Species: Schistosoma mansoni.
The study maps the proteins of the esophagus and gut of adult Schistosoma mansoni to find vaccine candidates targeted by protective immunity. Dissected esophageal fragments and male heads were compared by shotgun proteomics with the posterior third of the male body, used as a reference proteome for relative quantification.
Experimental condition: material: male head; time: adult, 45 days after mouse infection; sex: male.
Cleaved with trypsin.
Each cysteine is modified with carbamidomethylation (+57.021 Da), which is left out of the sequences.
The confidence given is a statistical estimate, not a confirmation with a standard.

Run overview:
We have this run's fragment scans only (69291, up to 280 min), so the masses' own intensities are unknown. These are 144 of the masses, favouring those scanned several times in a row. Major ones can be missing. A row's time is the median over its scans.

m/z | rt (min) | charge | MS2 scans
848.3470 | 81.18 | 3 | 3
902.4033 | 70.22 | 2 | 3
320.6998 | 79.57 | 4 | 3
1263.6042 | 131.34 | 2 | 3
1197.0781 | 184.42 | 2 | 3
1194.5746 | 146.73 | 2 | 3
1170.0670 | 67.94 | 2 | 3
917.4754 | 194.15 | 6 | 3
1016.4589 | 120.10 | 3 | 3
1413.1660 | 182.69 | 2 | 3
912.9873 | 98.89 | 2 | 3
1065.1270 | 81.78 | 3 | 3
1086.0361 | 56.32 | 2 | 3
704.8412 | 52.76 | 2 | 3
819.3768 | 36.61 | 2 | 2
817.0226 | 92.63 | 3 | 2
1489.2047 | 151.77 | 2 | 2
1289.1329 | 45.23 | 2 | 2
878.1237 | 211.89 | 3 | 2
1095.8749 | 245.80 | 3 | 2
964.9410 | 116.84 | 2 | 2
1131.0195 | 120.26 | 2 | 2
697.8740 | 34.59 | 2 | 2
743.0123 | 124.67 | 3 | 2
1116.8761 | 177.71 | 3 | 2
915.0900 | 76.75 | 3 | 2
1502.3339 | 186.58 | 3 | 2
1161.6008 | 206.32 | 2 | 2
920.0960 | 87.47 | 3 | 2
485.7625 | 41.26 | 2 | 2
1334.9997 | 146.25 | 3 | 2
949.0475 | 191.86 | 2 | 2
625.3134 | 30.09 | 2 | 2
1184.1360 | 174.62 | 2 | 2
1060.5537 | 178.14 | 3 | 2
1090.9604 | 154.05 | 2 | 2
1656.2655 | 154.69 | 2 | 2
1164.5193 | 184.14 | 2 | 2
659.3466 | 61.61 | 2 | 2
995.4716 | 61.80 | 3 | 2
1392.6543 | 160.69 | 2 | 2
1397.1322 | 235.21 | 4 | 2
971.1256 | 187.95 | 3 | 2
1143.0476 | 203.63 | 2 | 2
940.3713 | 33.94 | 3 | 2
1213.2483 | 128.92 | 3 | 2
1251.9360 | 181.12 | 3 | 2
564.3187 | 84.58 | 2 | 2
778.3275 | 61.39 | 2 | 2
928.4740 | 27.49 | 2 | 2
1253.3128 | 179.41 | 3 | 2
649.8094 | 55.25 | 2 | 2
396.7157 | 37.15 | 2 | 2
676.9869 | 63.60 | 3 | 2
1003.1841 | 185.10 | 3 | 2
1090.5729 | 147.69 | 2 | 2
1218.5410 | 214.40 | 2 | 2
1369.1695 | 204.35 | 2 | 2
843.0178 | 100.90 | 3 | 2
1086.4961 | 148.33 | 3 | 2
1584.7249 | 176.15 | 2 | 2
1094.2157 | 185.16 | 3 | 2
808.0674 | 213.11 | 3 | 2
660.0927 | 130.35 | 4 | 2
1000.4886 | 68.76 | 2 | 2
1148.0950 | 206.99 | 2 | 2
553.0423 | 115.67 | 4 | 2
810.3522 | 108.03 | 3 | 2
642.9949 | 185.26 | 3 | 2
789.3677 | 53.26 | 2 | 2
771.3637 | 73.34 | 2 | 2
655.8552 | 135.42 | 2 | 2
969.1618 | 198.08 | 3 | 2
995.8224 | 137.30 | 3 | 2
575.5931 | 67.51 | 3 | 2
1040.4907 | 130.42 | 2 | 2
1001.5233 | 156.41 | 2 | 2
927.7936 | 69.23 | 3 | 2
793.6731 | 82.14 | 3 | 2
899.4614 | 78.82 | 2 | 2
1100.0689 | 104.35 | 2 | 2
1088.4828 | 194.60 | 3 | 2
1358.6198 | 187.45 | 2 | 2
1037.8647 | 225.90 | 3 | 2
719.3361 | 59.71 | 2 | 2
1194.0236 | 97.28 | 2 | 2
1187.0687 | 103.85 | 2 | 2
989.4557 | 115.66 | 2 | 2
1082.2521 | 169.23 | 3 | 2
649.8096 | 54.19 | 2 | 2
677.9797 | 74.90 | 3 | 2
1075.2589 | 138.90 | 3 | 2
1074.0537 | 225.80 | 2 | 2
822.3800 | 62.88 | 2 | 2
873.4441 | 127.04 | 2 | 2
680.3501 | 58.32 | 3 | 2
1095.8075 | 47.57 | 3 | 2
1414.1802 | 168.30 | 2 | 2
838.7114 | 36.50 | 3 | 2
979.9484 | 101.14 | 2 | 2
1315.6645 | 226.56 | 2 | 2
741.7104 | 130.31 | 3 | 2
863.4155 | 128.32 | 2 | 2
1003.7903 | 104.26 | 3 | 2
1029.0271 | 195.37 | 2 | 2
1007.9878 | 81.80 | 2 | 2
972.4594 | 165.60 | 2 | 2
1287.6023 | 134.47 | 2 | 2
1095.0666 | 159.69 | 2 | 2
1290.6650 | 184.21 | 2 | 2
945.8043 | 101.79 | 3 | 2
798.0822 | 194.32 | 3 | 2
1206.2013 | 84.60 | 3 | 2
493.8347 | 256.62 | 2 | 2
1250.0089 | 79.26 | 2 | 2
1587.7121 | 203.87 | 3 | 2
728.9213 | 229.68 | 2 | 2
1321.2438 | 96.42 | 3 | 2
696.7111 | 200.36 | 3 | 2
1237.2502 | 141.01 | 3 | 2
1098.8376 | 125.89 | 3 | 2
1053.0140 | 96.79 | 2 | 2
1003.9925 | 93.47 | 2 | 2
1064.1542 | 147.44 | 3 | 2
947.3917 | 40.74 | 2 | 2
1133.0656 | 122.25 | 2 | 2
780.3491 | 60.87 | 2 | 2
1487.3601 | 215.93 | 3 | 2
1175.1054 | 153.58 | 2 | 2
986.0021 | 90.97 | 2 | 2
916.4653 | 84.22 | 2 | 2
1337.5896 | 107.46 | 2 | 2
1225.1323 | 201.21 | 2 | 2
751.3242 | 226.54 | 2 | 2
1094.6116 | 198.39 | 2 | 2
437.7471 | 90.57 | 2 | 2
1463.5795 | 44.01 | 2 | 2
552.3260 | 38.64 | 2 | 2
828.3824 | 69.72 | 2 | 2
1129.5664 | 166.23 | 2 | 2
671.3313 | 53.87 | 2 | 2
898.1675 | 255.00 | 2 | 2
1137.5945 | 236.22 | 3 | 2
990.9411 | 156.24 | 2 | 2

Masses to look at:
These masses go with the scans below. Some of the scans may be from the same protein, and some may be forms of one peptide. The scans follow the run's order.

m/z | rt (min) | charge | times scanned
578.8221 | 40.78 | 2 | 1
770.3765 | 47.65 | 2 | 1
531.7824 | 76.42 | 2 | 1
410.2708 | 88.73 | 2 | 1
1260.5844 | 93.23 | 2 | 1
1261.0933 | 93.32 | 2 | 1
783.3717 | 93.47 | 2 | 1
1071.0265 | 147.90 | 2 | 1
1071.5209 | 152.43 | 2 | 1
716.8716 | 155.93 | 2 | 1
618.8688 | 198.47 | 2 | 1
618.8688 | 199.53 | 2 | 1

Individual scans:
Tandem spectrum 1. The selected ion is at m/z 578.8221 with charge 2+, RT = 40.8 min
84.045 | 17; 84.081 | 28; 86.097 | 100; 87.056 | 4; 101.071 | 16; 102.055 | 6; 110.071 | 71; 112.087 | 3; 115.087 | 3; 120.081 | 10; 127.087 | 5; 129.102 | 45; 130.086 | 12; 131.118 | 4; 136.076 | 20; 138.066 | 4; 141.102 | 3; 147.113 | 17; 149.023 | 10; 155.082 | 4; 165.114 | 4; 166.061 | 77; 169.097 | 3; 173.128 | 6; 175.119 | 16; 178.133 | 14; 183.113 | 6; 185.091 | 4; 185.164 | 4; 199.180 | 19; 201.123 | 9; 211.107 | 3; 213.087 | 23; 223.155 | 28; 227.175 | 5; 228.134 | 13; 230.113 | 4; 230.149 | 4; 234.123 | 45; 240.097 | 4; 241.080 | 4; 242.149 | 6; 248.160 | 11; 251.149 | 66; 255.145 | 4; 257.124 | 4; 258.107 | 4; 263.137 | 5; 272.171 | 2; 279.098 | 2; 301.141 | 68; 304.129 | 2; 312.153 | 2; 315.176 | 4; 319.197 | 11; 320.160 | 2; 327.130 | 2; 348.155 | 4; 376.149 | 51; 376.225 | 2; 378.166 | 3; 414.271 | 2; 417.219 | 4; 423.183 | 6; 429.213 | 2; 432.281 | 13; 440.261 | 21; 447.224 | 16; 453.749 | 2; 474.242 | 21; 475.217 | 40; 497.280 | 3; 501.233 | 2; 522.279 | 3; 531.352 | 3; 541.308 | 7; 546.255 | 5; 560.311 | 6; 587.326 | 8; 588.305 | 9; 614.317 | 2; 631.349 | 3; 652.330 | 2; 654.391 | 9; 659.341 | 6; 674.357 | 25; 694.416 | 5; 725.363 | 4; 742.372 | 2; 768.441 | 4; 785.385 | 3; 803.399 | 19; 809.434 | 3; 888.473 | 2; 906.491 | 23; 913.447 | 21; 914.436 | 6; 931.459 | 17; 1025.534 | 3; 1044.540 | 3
First choice: IHPDYVIATK 0.99
From: Large ribosomal subunit protein eL6 (A0A5K4FBP0)
Peak identities: K-NH3 immonium at 84.081, L/I immonium at 86.097, H immonium at 110.071, y1-H2O at 129.102, y1-NH3 at 130.086, Y immonium at 136.076, y1 at 147.113, a2 at 223.155, y2-H2O at 230.149, y2 at 248.160, b2 at 251.149, y3 at 319.197, internal PDY at 376.149, internal YVI at 376.225, internal DYV at 378.166, y4-H2O at 414.271, y4 at 432.281, y8 2+ at 453.749, internal PDYV at 475.217, y9 2+ at 522.279, y5 at 531.352, internal PDYVI at 588.305, internal PDYVIA at 659.341, y6 at 694.416, b6 at 725.363, y7 at 809.434, y8 at 906.491, y9-H2O at 1025.534
Likely also present: ILQESLGGNAR/2 at m/z 579.32, with y1 at 175.119, b2 at 227.175, y4 at 417.219, y5 at 474.242, y6 at 587.326, y7 at 674.357, y8 at 803.399, y9 at 931.459, y10 at 1044.540

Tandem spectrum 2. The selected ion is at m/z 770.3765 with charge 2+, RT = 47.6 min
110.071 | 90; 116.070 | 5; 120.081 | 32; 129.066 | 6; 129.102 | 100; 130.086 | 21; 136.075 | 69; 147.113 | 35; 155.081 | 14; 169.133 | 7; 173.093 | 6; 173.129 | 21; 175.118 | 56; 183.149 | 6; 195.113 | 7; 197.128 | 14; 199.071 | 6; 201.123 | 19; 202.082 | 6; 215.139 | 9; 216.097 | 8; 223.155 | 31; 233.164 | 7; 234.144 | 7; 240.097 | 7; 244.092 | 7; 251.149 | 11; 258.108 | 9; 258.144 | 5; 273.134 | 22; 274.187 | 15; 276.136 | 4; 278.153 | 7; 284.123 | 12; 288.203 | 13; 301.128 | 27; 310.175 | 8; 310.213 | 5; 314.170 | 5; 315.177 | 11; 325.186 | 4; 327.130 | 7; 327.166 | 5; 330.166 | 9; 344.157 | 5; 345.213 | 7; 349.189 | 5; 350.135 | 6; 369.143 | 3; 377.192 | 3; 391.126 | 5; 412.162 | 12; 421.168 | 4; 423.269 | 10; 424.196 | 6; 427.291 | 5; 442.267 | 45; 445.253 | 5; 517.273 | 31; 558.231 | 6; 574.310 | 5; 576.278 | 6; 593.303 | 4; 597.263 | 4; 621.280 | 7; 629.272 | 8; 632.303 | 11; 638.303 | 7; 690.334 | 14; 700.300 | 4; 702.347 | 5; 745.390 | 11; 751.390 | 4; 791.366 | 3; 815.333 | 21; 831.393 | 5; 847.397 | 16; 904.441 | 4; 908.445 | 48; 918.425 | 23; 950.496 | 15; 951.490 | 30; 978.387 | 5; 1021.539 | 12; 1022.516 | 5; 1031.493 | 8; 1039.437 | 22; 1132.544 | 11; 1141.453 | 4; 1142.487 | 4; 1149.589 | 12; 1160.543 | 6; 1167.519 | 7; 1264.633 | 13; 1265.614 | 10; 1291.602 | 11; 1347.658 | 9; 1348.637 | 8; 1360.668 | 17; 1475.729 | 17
First choice: KM(+15.99)DQIYIDNEVR 0.99
From: Large ribosomal subunit protein eL6 (A0A5K4FBP0)
Peak identities: Y immonium at 136.075, y1 at 175.118, y2 at 274.187, b2 at 276.136, b3-CH4SO at 327.166, internal M(+15.99)DQ at 391.126, y4 at 517.273, b5 at 632.303, y6 at 745.390, b7 at 908.445, y8 at 1021.539, y9-NH3 at 1132.544, y9 at 1149.589, y10 at 1264.633, y11-CH4SO at 1347.658

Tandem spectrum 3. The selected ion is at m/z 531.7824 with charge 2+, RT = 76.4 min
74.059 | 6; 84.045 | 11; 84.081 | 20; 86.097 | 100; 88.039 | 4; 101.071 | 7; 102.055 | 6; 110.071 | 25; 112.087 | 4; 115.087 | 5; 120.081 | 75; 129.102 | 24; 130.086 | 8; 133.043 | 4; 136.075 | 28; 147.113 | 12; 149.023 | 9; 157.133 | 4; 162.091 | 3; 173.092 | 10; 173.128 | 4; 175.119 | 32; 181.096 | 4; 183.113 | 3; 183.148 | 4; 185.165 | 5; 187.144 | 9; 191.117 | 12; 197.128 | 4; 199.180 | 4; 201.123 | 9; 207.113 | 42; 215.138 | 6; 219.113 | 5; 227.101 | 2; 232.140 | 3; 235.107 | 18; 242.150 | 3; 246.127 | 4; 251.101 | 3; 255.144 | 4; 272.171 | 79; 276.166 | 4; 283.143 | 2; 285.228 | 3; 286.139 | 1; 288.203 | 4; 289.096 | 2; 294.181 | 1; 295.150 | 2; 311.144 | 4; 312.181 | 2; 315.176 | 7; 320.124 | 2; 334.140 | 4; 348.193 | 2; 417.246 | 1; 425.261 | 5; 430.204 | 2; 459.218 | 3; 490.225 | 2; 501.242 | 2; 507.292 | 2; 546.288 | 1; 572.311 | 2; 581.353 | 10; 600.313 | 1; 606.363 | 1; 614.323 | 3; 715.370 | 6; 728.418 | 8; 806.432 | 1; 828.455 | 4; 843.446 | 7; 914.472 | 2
First choice: FADFGVLHR picked at isotope +1 0.80
Peak identities: L/I immonium at 86.097, D immonium at 88.039, H immonium at 110.071, R-NH3 immonium at 112.087, F immonium at 120.081, y1 at 175.119, a2 at 191.117, b2 at 219.113, y2-NH3 at 295.150, y2 at 312.181, internal DFG at 320.124, b3 at 334.140, internal FGVL at 417.246, y3 at 425.261, y5 at 581.353, y6 at 728.418, y7 at 843.446
Likely also present: SFLTQVDPR/2 at m/z 531.78, with b2 at 235.107, y2 at 272.171, b3 at 348.193, y5 at 614.323, y6 at 715.370, y7 at 828.455

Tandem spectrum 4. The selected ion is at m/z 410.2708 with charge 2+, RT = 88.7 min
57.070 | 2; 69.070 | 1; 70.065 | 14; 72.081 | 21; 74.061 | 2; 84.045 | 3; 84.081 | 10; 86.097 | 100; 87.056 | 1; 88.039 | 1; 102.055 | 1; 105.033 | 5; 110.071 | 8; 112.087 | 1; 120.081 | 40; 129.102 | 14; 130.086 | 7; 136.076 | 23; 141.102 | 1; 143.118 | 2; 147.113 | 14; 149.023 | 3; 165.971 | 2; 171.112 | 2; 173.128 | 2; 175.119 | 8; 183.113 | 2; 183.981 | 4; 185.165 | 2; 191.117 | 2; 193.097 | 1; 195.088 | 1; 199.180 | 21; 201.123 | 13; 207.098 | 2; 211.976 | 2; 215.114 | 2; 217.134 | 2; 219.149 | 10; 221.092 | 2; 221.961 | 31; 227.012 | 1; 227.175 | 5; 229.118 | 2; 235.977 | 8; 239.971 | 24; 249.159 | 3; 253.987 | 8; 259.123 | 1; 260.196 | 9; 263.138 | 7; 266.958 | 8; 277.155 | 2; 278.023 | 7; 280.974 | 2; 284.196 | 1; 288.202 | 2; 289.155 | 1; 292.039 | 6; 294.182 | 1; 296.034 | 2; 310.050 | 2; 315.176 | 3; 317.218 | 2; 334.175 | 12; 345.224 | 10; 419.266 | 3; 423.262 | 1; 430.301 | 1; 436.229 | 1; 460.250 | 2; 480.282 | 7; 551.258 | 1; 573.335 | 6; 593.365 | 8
First choice: LLIGYLK 0.80
From: Large ribosomal subunit protein eL6 (A0A5K4FBP0), if the peptide is right
Peak identities: K-NH3 immonium at 84.081, L/I immonium at 86.097, y1-H2O at 129.102, y1-NH3 at 130.086, Y immonium at 136.076, y1 at 147.113, a2 at 199.180, b2 at 227.175, y2 at 260.196, internal LIG at 284.196, internal IGY at 334.175, y3 at 423.262, y4 at 480.282, y5 at 593.365

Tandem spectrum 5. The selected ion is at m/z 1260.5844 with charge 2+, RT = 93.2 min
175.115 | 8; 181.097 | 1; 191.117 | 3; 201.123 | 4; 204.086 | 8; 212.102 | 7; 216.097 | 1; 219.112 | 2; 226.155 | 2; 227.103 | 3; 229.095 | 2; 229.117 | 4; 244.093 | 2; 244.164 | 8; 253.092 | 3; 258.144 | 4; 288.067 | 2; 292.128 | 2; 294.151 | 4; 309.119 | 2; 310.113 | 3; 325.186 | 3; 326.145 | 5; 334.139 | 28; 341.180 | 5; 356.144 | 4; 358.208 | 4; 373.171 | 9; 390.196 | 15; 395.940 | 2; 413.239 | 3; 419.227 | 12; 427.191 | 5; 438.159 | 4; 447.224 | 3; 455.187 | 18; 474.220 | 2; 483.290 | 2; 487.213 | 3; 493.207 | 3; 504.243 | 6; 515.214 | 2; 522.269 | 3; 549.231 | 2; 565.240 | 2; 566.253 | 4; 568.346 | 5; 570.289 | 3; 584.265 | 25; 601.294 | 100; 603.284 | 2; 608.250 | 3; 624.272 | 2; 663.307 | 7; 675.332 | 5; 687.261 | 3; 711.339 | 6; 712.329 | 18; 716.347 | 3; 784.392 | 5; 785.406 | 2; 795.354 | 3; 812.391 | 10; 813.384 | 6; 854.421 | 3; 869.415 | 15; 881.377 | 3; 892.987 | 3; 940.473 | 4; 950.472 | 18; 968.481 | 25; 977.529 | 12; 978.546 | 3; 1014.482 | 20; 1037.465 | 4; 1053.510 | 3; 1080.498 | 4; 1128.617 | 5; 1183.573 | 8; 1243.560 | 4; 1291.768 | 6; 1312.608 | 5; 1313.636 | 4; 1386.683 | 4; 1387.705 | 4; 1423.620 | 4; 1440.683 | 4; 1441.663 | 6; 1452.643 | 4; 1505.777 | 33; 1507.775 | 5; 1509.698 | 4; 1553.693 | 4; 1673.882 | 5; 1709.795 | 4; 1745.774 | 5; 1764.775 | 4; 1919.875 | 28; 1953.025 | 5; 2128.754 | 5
First choice: FADILDHGVTNEQSTYQPNNEK 0.99
From: Large ribosomal subunit protein eL6 (A0A5K4FBP0)
Peak identities: a2 at 191.117, internal VT at 201.123, internal PN at 212.102, internal TN at 216.097, b2 at 219.112, internal NN at 229.095, internal DI at 229.117, internal NE at 244.093, internal DH at 253.092, y2-H2O at 258.144, internal YQ at 292.128, internal DHG at 310.113, internal PNN at 326.145, b3 at 334.139, y3-NH3 at 373.171, y3 at 390.196, internal ADIL at 413.239, a4 at 419.227, b4 at 447.224, internal PNNE at 455.187, y4-NH3 at 487.213, y4 at 504.243, y5-NH3 at 584.265, y5 at 601.294, b6 at 675.332, y6-H2O at 711.339, y6-NH3 at 712.329, b7 at 812.391, b8 at 869.415, b9-H2O at 950.472, b9 at 968.481, y18 2+ at 1037.465, y9 at 1080.498, b11 at 1183.573, b12 at 1312.608, b13 at 1440.683, b14-H2O at 1509.698, b17 at 1919.875

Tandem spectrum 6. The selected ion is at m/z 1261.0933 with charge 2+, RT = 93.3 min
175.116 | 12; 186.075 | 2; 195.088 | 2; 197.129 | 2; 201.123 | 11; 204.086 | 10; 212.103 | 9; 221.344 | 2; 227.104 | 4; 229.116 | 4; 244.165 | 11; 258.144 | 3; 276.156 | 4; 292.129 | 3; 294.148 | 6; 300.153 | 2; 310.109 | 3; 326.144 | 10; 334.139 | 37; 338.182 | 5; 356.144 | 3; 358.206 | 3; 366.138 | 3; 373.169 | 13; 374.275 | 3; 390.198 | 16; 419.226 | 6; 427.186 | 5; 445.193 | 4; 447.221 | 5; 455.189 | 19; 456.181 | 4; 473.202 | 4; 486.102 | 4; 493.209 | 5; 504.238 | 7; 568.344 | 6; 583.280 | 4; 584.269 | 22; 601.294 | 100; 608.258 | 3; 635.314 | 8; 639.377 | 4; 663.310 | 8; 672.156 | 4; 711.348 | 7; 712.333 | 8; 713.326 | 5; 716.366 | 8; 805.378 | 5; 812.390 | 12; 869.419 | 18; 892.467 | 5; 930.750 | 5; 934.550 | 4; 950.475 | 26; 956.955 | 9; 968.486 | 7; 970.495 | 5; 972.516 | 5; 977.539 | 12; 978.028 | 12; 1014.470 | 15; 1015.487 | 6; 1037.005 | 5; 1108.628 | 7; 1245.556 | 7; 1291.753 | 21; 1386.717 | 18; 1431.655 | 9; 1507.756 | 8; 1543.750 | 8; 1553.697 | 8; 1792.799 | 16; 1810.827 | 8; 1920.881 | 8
First choice: FADILDHGVTNEQSTYQPNNEK picked at isotope +1 0.45 or FADILDHGVTNEQ(+0.98)STYQPNNEK 0.20 or FADILDHGVTN(+0.98)EQSTYQPNNEK 0.20
From: Large ribosomal subunit protein eL6 (A0A5K4FBP0)
Peak identities (top candidate): internal HG at 195.088, internal VT at 201.123, internal PN at 212.103, internal DI at 229.116, y2-H2O at 258.144, y2 at 276.156, internal YQ at 292.129, internal ADI at 300.153, internal PNN at 326.144, b3 at 334.139, y3-NH3 at 373.169, y3 at 390.198, a4 at 419.226, b4 at 447.221, internal PNNE at 455.189, internal TNEQ at 473.202, y4 at 504.238, y5-H2O at 583.280, y5-NH3 at 584.269, y5 at 601.294, y6-H2O at 711.348, y6-NH3 at 712.333, b7 at 812.390, b8 at 869.419, b9-H2O at 950.475, b9 at 968.486

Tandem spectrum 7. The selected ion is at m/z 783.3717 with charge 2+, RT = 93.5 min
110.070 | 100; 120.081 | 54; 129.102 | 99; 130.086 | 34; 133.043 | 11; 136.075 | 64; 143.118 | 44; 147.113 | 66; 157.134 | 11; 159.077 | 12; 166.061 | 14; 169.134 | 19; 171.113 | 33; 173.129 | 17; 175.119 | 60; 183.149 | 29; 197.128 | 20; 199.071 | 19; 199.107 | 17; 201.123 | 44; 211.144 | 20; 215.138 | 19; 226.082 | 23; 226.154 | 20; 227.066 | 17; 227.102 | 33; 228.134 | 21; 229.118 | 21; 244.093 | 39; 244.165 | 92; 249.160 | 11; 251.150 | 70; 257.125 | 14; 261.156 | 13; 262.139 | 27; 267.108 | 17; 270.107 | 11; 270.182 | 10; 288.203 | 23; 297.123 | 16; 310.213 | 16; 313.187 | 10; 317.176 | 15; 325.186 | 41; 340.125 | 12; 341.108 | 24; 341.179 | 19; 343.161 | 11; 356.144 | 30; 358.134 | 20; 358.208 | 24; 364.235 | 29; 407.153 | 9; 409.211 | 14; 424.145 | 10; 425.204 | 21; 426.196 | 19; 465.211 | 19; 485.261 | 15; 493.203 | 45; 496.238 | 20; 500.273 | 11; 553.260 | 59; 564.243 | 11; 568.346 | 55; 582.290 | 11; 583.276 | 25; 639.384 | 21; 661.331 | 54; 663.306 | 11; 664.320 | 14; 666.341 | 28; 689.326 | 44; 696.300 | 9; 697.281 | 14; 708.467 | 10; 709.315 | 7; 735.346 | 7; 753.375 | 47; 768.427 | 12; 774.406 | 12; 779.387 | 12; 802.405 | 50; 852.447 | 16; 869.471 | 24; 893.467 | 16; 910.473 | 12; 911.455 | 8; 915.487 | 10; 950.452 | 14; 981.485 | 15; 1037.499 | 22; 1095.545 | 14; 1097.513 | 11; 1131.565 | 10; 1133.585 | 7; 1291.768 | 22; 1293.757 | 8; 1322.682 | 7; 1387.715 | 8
First choice: QDNINEVSIGSFDK 0.99
From: Large ribosomal subunit protein eL6 (A0A5K4FBP0)
Peak identities: F immonium at 120.081, y1-H2O at 129.102, y1-NH3 at 130.086, y1 at 147.113, b2-H2O at 226.082, b2-NH3 at 227.066, b2 at 244.093, y2 at 262.139, b3-H2O at 340.125, b3-NH3 at 341.108, internal DNI at 343.161, b3 at 358.134, internal GSFD at 407.153, y3 at 409.211, y4 at 496.238, y5 at 553.260, y6 at 666.341, b6-H2O at 696.300, b6-NH3 at 697.281, y7 at 753.375, y8 at 852.447, y9 at 981.485

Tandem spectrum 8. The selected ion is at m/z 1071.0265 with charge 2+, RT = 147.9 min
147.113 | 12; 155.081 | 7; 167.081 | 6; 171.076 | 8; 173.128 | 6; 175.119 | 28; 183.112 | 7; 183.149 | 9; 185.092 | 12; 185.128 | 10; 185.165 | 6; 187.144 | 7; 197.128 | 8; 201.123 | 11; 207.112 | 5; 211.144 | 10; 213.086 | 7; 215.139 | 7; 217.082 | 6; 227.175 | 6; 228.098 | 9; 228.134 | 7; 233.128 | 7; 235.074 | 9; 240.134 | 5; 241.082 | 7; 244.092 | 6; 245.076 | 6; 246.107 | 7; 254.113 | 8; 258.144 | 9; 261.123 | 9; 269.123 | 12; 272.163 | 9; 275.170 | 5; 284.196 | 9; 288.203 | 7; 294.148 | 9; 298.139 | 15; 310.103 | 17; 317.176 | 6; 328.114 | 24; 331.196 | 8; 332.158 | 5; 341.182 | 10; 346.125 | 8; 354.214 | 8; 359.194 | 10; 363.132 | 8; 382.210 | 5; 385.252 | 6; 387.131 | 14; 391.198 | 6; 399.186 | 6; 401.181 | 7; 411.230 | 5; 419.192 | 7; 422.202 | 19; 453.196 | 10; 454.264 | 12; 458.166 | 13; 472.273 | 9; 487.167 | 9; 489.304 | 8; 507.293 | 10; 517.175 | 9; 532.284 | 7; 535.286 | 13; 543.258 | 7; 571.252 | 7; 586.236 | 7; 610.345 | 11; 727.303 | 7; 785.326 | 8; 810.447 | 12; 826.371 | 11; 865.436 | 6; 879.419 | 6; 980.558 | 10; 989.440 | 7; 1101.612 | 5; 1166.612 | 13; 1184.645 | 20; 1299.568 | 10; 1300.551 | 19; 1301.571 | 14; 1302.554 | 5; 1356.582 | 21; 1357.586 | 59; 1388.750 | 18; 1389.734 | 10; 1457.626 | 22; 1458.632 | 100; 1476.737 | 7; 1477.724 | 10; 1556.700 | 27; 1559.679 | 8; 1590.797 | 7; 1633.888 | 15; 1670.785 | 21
First choice: STGLLLVTGPYCYNGCPLR 0.99
From: Large ribosomal subunit protein eL6 (A0A5K4FBP0)
Peak identities: b2-H2O at 171.076, y1 at 175.119, b3-H2O at 228.098, b3 at 246.107, y2 at 288.203, a4 at 331.196, b4-H2O at 341.182, b4 at 359.194, y3 at 385.252, b5-H2O at 454.264, b5 at 472.273, y7 at 879.419, y10 at 1299.568, y11 at 1356.582, y12 at 1457.626, y13 at 1556.700

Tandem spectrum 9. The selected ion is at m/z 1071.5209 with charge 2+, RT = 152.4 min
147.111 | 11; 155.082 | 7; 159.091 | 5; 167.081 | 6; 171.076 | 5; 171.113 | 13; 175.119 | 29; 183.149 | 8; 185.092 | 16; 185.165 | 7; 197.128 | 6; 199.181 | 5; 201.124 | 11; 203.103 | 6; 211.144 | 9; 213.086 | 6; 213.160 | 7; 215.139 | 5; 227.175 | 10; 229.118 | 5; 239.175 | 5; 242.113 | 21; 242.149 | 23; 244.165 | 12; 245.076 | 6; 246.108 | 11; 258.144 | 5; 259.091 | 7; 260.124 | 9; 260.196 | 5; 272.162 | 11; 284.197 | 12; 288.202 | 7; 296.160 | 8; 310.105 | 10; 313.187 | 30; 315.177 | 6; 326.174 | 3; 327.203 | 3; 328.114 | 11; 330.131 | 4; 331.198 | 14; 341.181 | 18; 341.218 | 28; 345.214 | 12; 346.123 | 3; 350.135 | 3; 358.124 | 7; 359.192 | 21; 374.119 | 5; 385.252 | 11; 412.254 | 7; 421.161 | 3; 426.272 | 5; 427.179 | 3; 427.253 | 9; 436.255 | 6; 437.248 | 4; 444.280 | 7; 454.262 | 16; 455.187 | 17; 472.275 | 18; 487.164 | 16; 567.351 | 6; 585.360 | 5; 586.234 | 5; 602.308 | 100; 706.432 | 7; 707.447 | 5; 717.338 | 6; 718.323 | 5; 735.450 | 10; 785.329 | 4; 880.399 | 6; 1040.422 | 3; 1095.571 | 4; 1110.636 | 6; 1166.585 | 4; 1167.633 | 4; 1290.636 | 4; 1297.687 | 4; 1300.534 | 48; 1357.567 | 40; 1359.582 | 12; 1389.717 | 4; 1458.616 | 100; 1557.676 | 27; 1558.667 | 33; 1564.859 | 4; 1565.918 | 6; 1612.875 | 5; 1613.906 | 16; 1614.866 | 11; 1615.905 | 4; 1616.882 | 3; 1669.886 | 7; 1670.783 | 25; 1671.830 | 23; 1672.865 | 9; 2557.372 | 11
Against scan 8, this peptide measures about 0.99 Da heavier. Recurring here: that scan's b3, b4, b5, y1, y2 and y3. Moved by the same mass: scan 8's y7 to 880.399, y10 to 1300.534, y11 to 1357.567, y12 to 1458.616, y13 to 1557.676.
First choice: STGLLLVTGPYCYN(+0.98)GCPLR 0.99
From: Large ribosomal subunit protein eL6 (A0A5K4FBP0)
Peak identities: internal GP at 155.082, b2-H2O at 171.076, internal GL at 171.113, y1 at 175.119, internal PL-CO at 183.149, internal LV-CO at 185.165, internal LL-CO at 199.181, internal VT at 201.124, internal PL at 211.144, internal LV at 213.160, internal LL at 227.175, b3 at 246.108, internal VTG at 258.144, internal TGL at 272.162, internal GLL at 284.197, y2 at 288.202, a4 at 331.198, b4-H2O at 341.181, b4 at 359.192, y3 at 385.252, a5 at 444.280, b5-H2O at 454.262, b5 at 472.275, internal YCY at 487.164, b6-H2O at 567.351, b6 at 585.360, y5 at 602.308, y6 at 717.338, y7 at 880.399, y8 at 1040.422, y10 at 1300.534, y11 at 1357.567, y12 at 1458.616, y13 at 1557.676, y13 M+1 at 1558.667, y14 at 1670.783

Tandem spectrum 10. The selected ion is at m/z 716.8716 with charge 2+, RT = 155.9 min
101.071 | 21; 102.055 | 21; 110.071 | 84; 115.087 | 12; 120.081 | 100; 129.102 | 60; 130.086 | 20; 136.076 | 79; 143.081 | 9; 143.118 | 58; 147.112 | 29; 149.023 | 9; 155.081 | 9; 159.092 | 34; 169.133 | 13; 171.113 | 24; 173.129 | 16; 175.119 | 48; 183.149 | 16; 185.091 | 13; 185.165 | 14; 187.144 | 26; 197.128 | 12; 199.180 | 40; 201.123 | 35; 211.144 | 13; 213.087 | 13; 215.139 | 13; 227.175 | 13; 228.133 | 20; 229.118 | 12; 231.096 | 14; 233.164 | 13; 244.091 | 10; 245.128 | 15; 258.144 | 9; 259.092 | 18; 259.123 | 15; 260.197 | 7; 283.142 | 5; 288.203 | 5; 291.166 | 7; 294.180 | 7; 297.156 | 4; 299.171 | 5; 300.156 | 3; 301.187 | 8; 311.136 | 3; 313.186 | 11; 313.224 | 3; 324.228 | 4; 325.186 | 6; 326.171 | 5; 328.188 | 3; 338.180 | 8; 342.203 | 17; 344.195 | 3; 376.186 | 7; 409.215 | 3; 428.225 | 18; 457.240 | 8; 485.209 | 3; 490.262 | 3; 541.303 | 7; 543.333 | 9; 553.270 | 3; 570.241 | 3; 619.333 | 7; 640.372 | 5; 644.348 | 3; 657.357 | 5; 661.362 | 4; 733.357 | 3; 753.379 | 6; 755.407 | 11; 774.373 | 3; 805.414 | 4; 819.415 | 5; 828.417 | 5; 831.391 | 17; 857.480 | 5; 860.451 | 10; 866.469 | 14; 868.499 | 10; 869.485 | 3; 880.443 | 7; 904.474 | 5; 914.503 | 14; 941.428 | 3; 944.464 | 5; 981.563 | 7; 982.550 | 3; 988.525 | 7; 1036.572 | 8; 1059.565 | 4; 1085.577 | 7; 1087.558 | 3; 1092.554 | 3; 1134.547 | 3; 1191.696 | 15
First choice: LIDFLGSTEYFK 0.99
From: Putative ran gtpase-activating protein (G4VD08)
Peak identities: E immonium at 102.055, F immonium at 120.081, y1-H2O at 129.102, y1-NH3 at 130.086, Y immonium at 136.076, y1 at 147.112, a2 at 199.180, b2 at 227.175, internal LGS at 258.144, y2 at 294.180, b3 at 342.203, internal IDF at 376.186, y3 at 457.240, y6 at 774.373, y7 at 831.391, y8 at 944.464
Likely also present: GIGISADQTNPLLIDVLHGSK/3 at m/z 716.73, with b2 at 171.113, b3 at 228.133, y3 at 291.166, y4 at 428.225, y6 at 640.372, y7 at 755.407

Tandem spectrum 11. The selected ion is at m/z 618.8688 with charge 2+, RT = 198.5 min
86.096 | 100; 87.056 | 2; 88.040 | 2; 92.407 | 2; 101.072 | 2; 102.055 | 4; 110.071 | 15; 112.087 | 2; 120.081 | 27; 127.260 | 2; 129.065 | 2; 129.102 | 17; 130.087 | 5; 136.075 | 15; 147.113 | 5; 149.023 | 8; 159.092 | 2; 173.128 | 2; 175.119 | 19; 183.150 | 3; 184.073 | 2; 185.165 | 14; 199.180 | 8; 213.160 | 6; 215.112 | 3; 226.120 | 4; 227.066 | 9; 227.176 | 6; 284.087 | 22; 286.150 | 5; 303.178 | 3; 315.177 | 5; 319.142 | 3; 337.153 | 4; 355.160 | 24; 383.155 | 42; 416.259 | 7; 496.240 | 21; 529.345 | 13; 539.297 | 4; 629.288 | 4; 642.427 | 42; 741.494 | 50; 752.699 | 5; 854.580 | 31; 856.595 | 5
First choice: EN(-17.03)GVIVILLAGR 0.70
From: Large ribosomal subunit protein eL6 (A0A5K4FBP0), if the peptide is right
Peak identities: L/I immonium at 86.096, internal AG-CO at 101.072, a1 at 102.055, R-NH3 immonium at 112.087, internal AG at 129.065, y1 at 175.119, internal VI-CO at 185.165, internal IL-CO at 199.180, internal VI at 213.160, y2-NH3 at 215.112, b2 at 227.066, internal IL at 227.176, b3 at 284.087, y3-NH3 at 286.150, y3 at 303.178, a4 at 355.160, b4 at 383.155, y4 at 416.259, b5 at 496.240, y5 at 529.345, y6 at 642.427, y7 at 741.494, y8 at 854.580

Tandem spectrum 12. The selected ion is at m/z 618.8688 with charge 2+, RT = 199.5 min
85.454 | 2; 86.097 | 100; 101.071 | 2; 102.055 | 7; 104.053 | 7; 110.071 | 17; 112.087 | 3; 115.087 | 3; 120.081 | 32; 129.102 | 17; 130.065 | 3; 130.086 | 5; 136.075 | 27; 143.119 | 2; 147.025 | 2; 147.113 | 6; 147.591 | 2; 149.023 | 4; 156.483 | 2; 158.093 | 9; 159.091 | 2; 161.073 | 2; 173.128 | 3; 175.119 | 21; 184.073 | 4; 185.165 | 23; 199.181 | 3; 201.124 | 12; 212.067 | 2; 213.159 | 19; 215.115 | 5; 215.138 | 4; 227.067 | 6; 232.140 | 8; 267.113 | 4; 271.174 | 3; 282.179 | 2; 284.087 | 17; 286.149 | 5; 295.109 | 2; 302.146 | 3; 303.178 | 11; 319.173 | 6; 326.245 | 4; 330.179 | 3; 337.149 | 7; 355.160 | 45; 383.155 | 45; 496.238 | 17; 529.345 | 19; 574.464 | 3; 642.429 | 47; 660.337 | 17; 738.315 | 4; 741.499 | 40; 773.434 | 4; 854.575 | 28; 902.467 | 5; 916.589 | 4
First choice: EN(-17.03)GVIVILLAGR 0.70
From: Large ribosomal subunit protein eL6 (A0A5K4FBP0), if the peptide is right
Peak identities: L/I immonium at 86.097, a1 at 102.055, R-NH3 immonium at 112.087, y1-NH3 at 158.093, y1 at 175.119, internal VI-CO at 185.165, internal VI at 213.159, y2-NH3 at 215.115, b2 at 227.067, y2 at 232.140, b3 at 284.087, y3-NH3 at 286.149, y3 at 303.178, internal IVI at 326.245, a4 at 355.160, b4 at 383.155, b5 at 496.238, y5 at 529.345, y6 at 642.429, y7 at 741.499, y8 at 854.575

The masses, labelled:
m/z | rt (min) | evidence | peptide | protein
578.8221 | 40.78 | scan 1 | IHPDYVIATK | Large ribosomal subunit protein eL6 (A0A5K4FBP0)
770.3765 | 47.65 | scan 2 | KM(+15.99)DQIYIDNEVR | Large ribosomal subunit protein eL6 (A0A5K4FBP0)
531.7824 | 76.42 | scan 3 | FADFGVLHR picked at isotope +1 (uncertain) | -
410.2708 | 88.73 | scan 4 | LLIGYLK (uncertain) | Large ribosomal subunit protein eL6 (A0A5K4FBP0), if the peptide is right
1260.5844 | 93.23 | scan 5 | FADILDHGVTNEQSTYQPNNEK | Large ribosomal subunit protein eL6 (A0A5K4FBP0)
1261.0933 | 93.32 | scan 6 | FADILDHGVTNEQSTYQPNNEK picked at isotope +1 (uncertain) | Large ribosomal subunit protein eL6 (A0A5K4FBP0)
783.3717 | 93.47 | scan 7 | QDNINEVSIGSFDK | Large ribosomal subunit protein eL6 (A0A5K4FBP0)
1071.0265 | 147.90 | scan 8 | STGLLLVTGPYCYNGCPLR | Large ribosomal subunit protein eL6 (A0A5K4FBP0)
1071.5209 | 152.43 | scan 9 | STGLLLVTGPYCYN(+0.98)GCPLR | Large ribosomal subunit protein eL6 (A0A5K4FBP0)
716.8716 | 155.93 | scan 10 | LIDFLGSTEYFK | Putative ran gtpase-activating protein (G4VD08)
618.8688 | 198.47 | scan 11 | EN(-17.03)GVIVILLAGR (uncertain) | Large ribosomal subunit protein eL6 (A0A5K4FBP0), if the peptide is right
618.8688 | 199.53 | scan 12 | EN(-17.03)GVIVILLAGR (uncertain) | Large ribosomal subunit protein eL6 (A0A5K4FBP0), if the peptide is right

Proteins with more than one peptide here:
- Scans 1, 2, 5, 6, 7, 8 and 9: 5 peptides of Large ribosomal subunit protein eL6 (A0A5K4FBP0). These scans cover residues 92-105, 1298-1316, 1318-1327 and 1365-1398 of its 1431 residues. Scans 4, 11 and 12 may belong here too.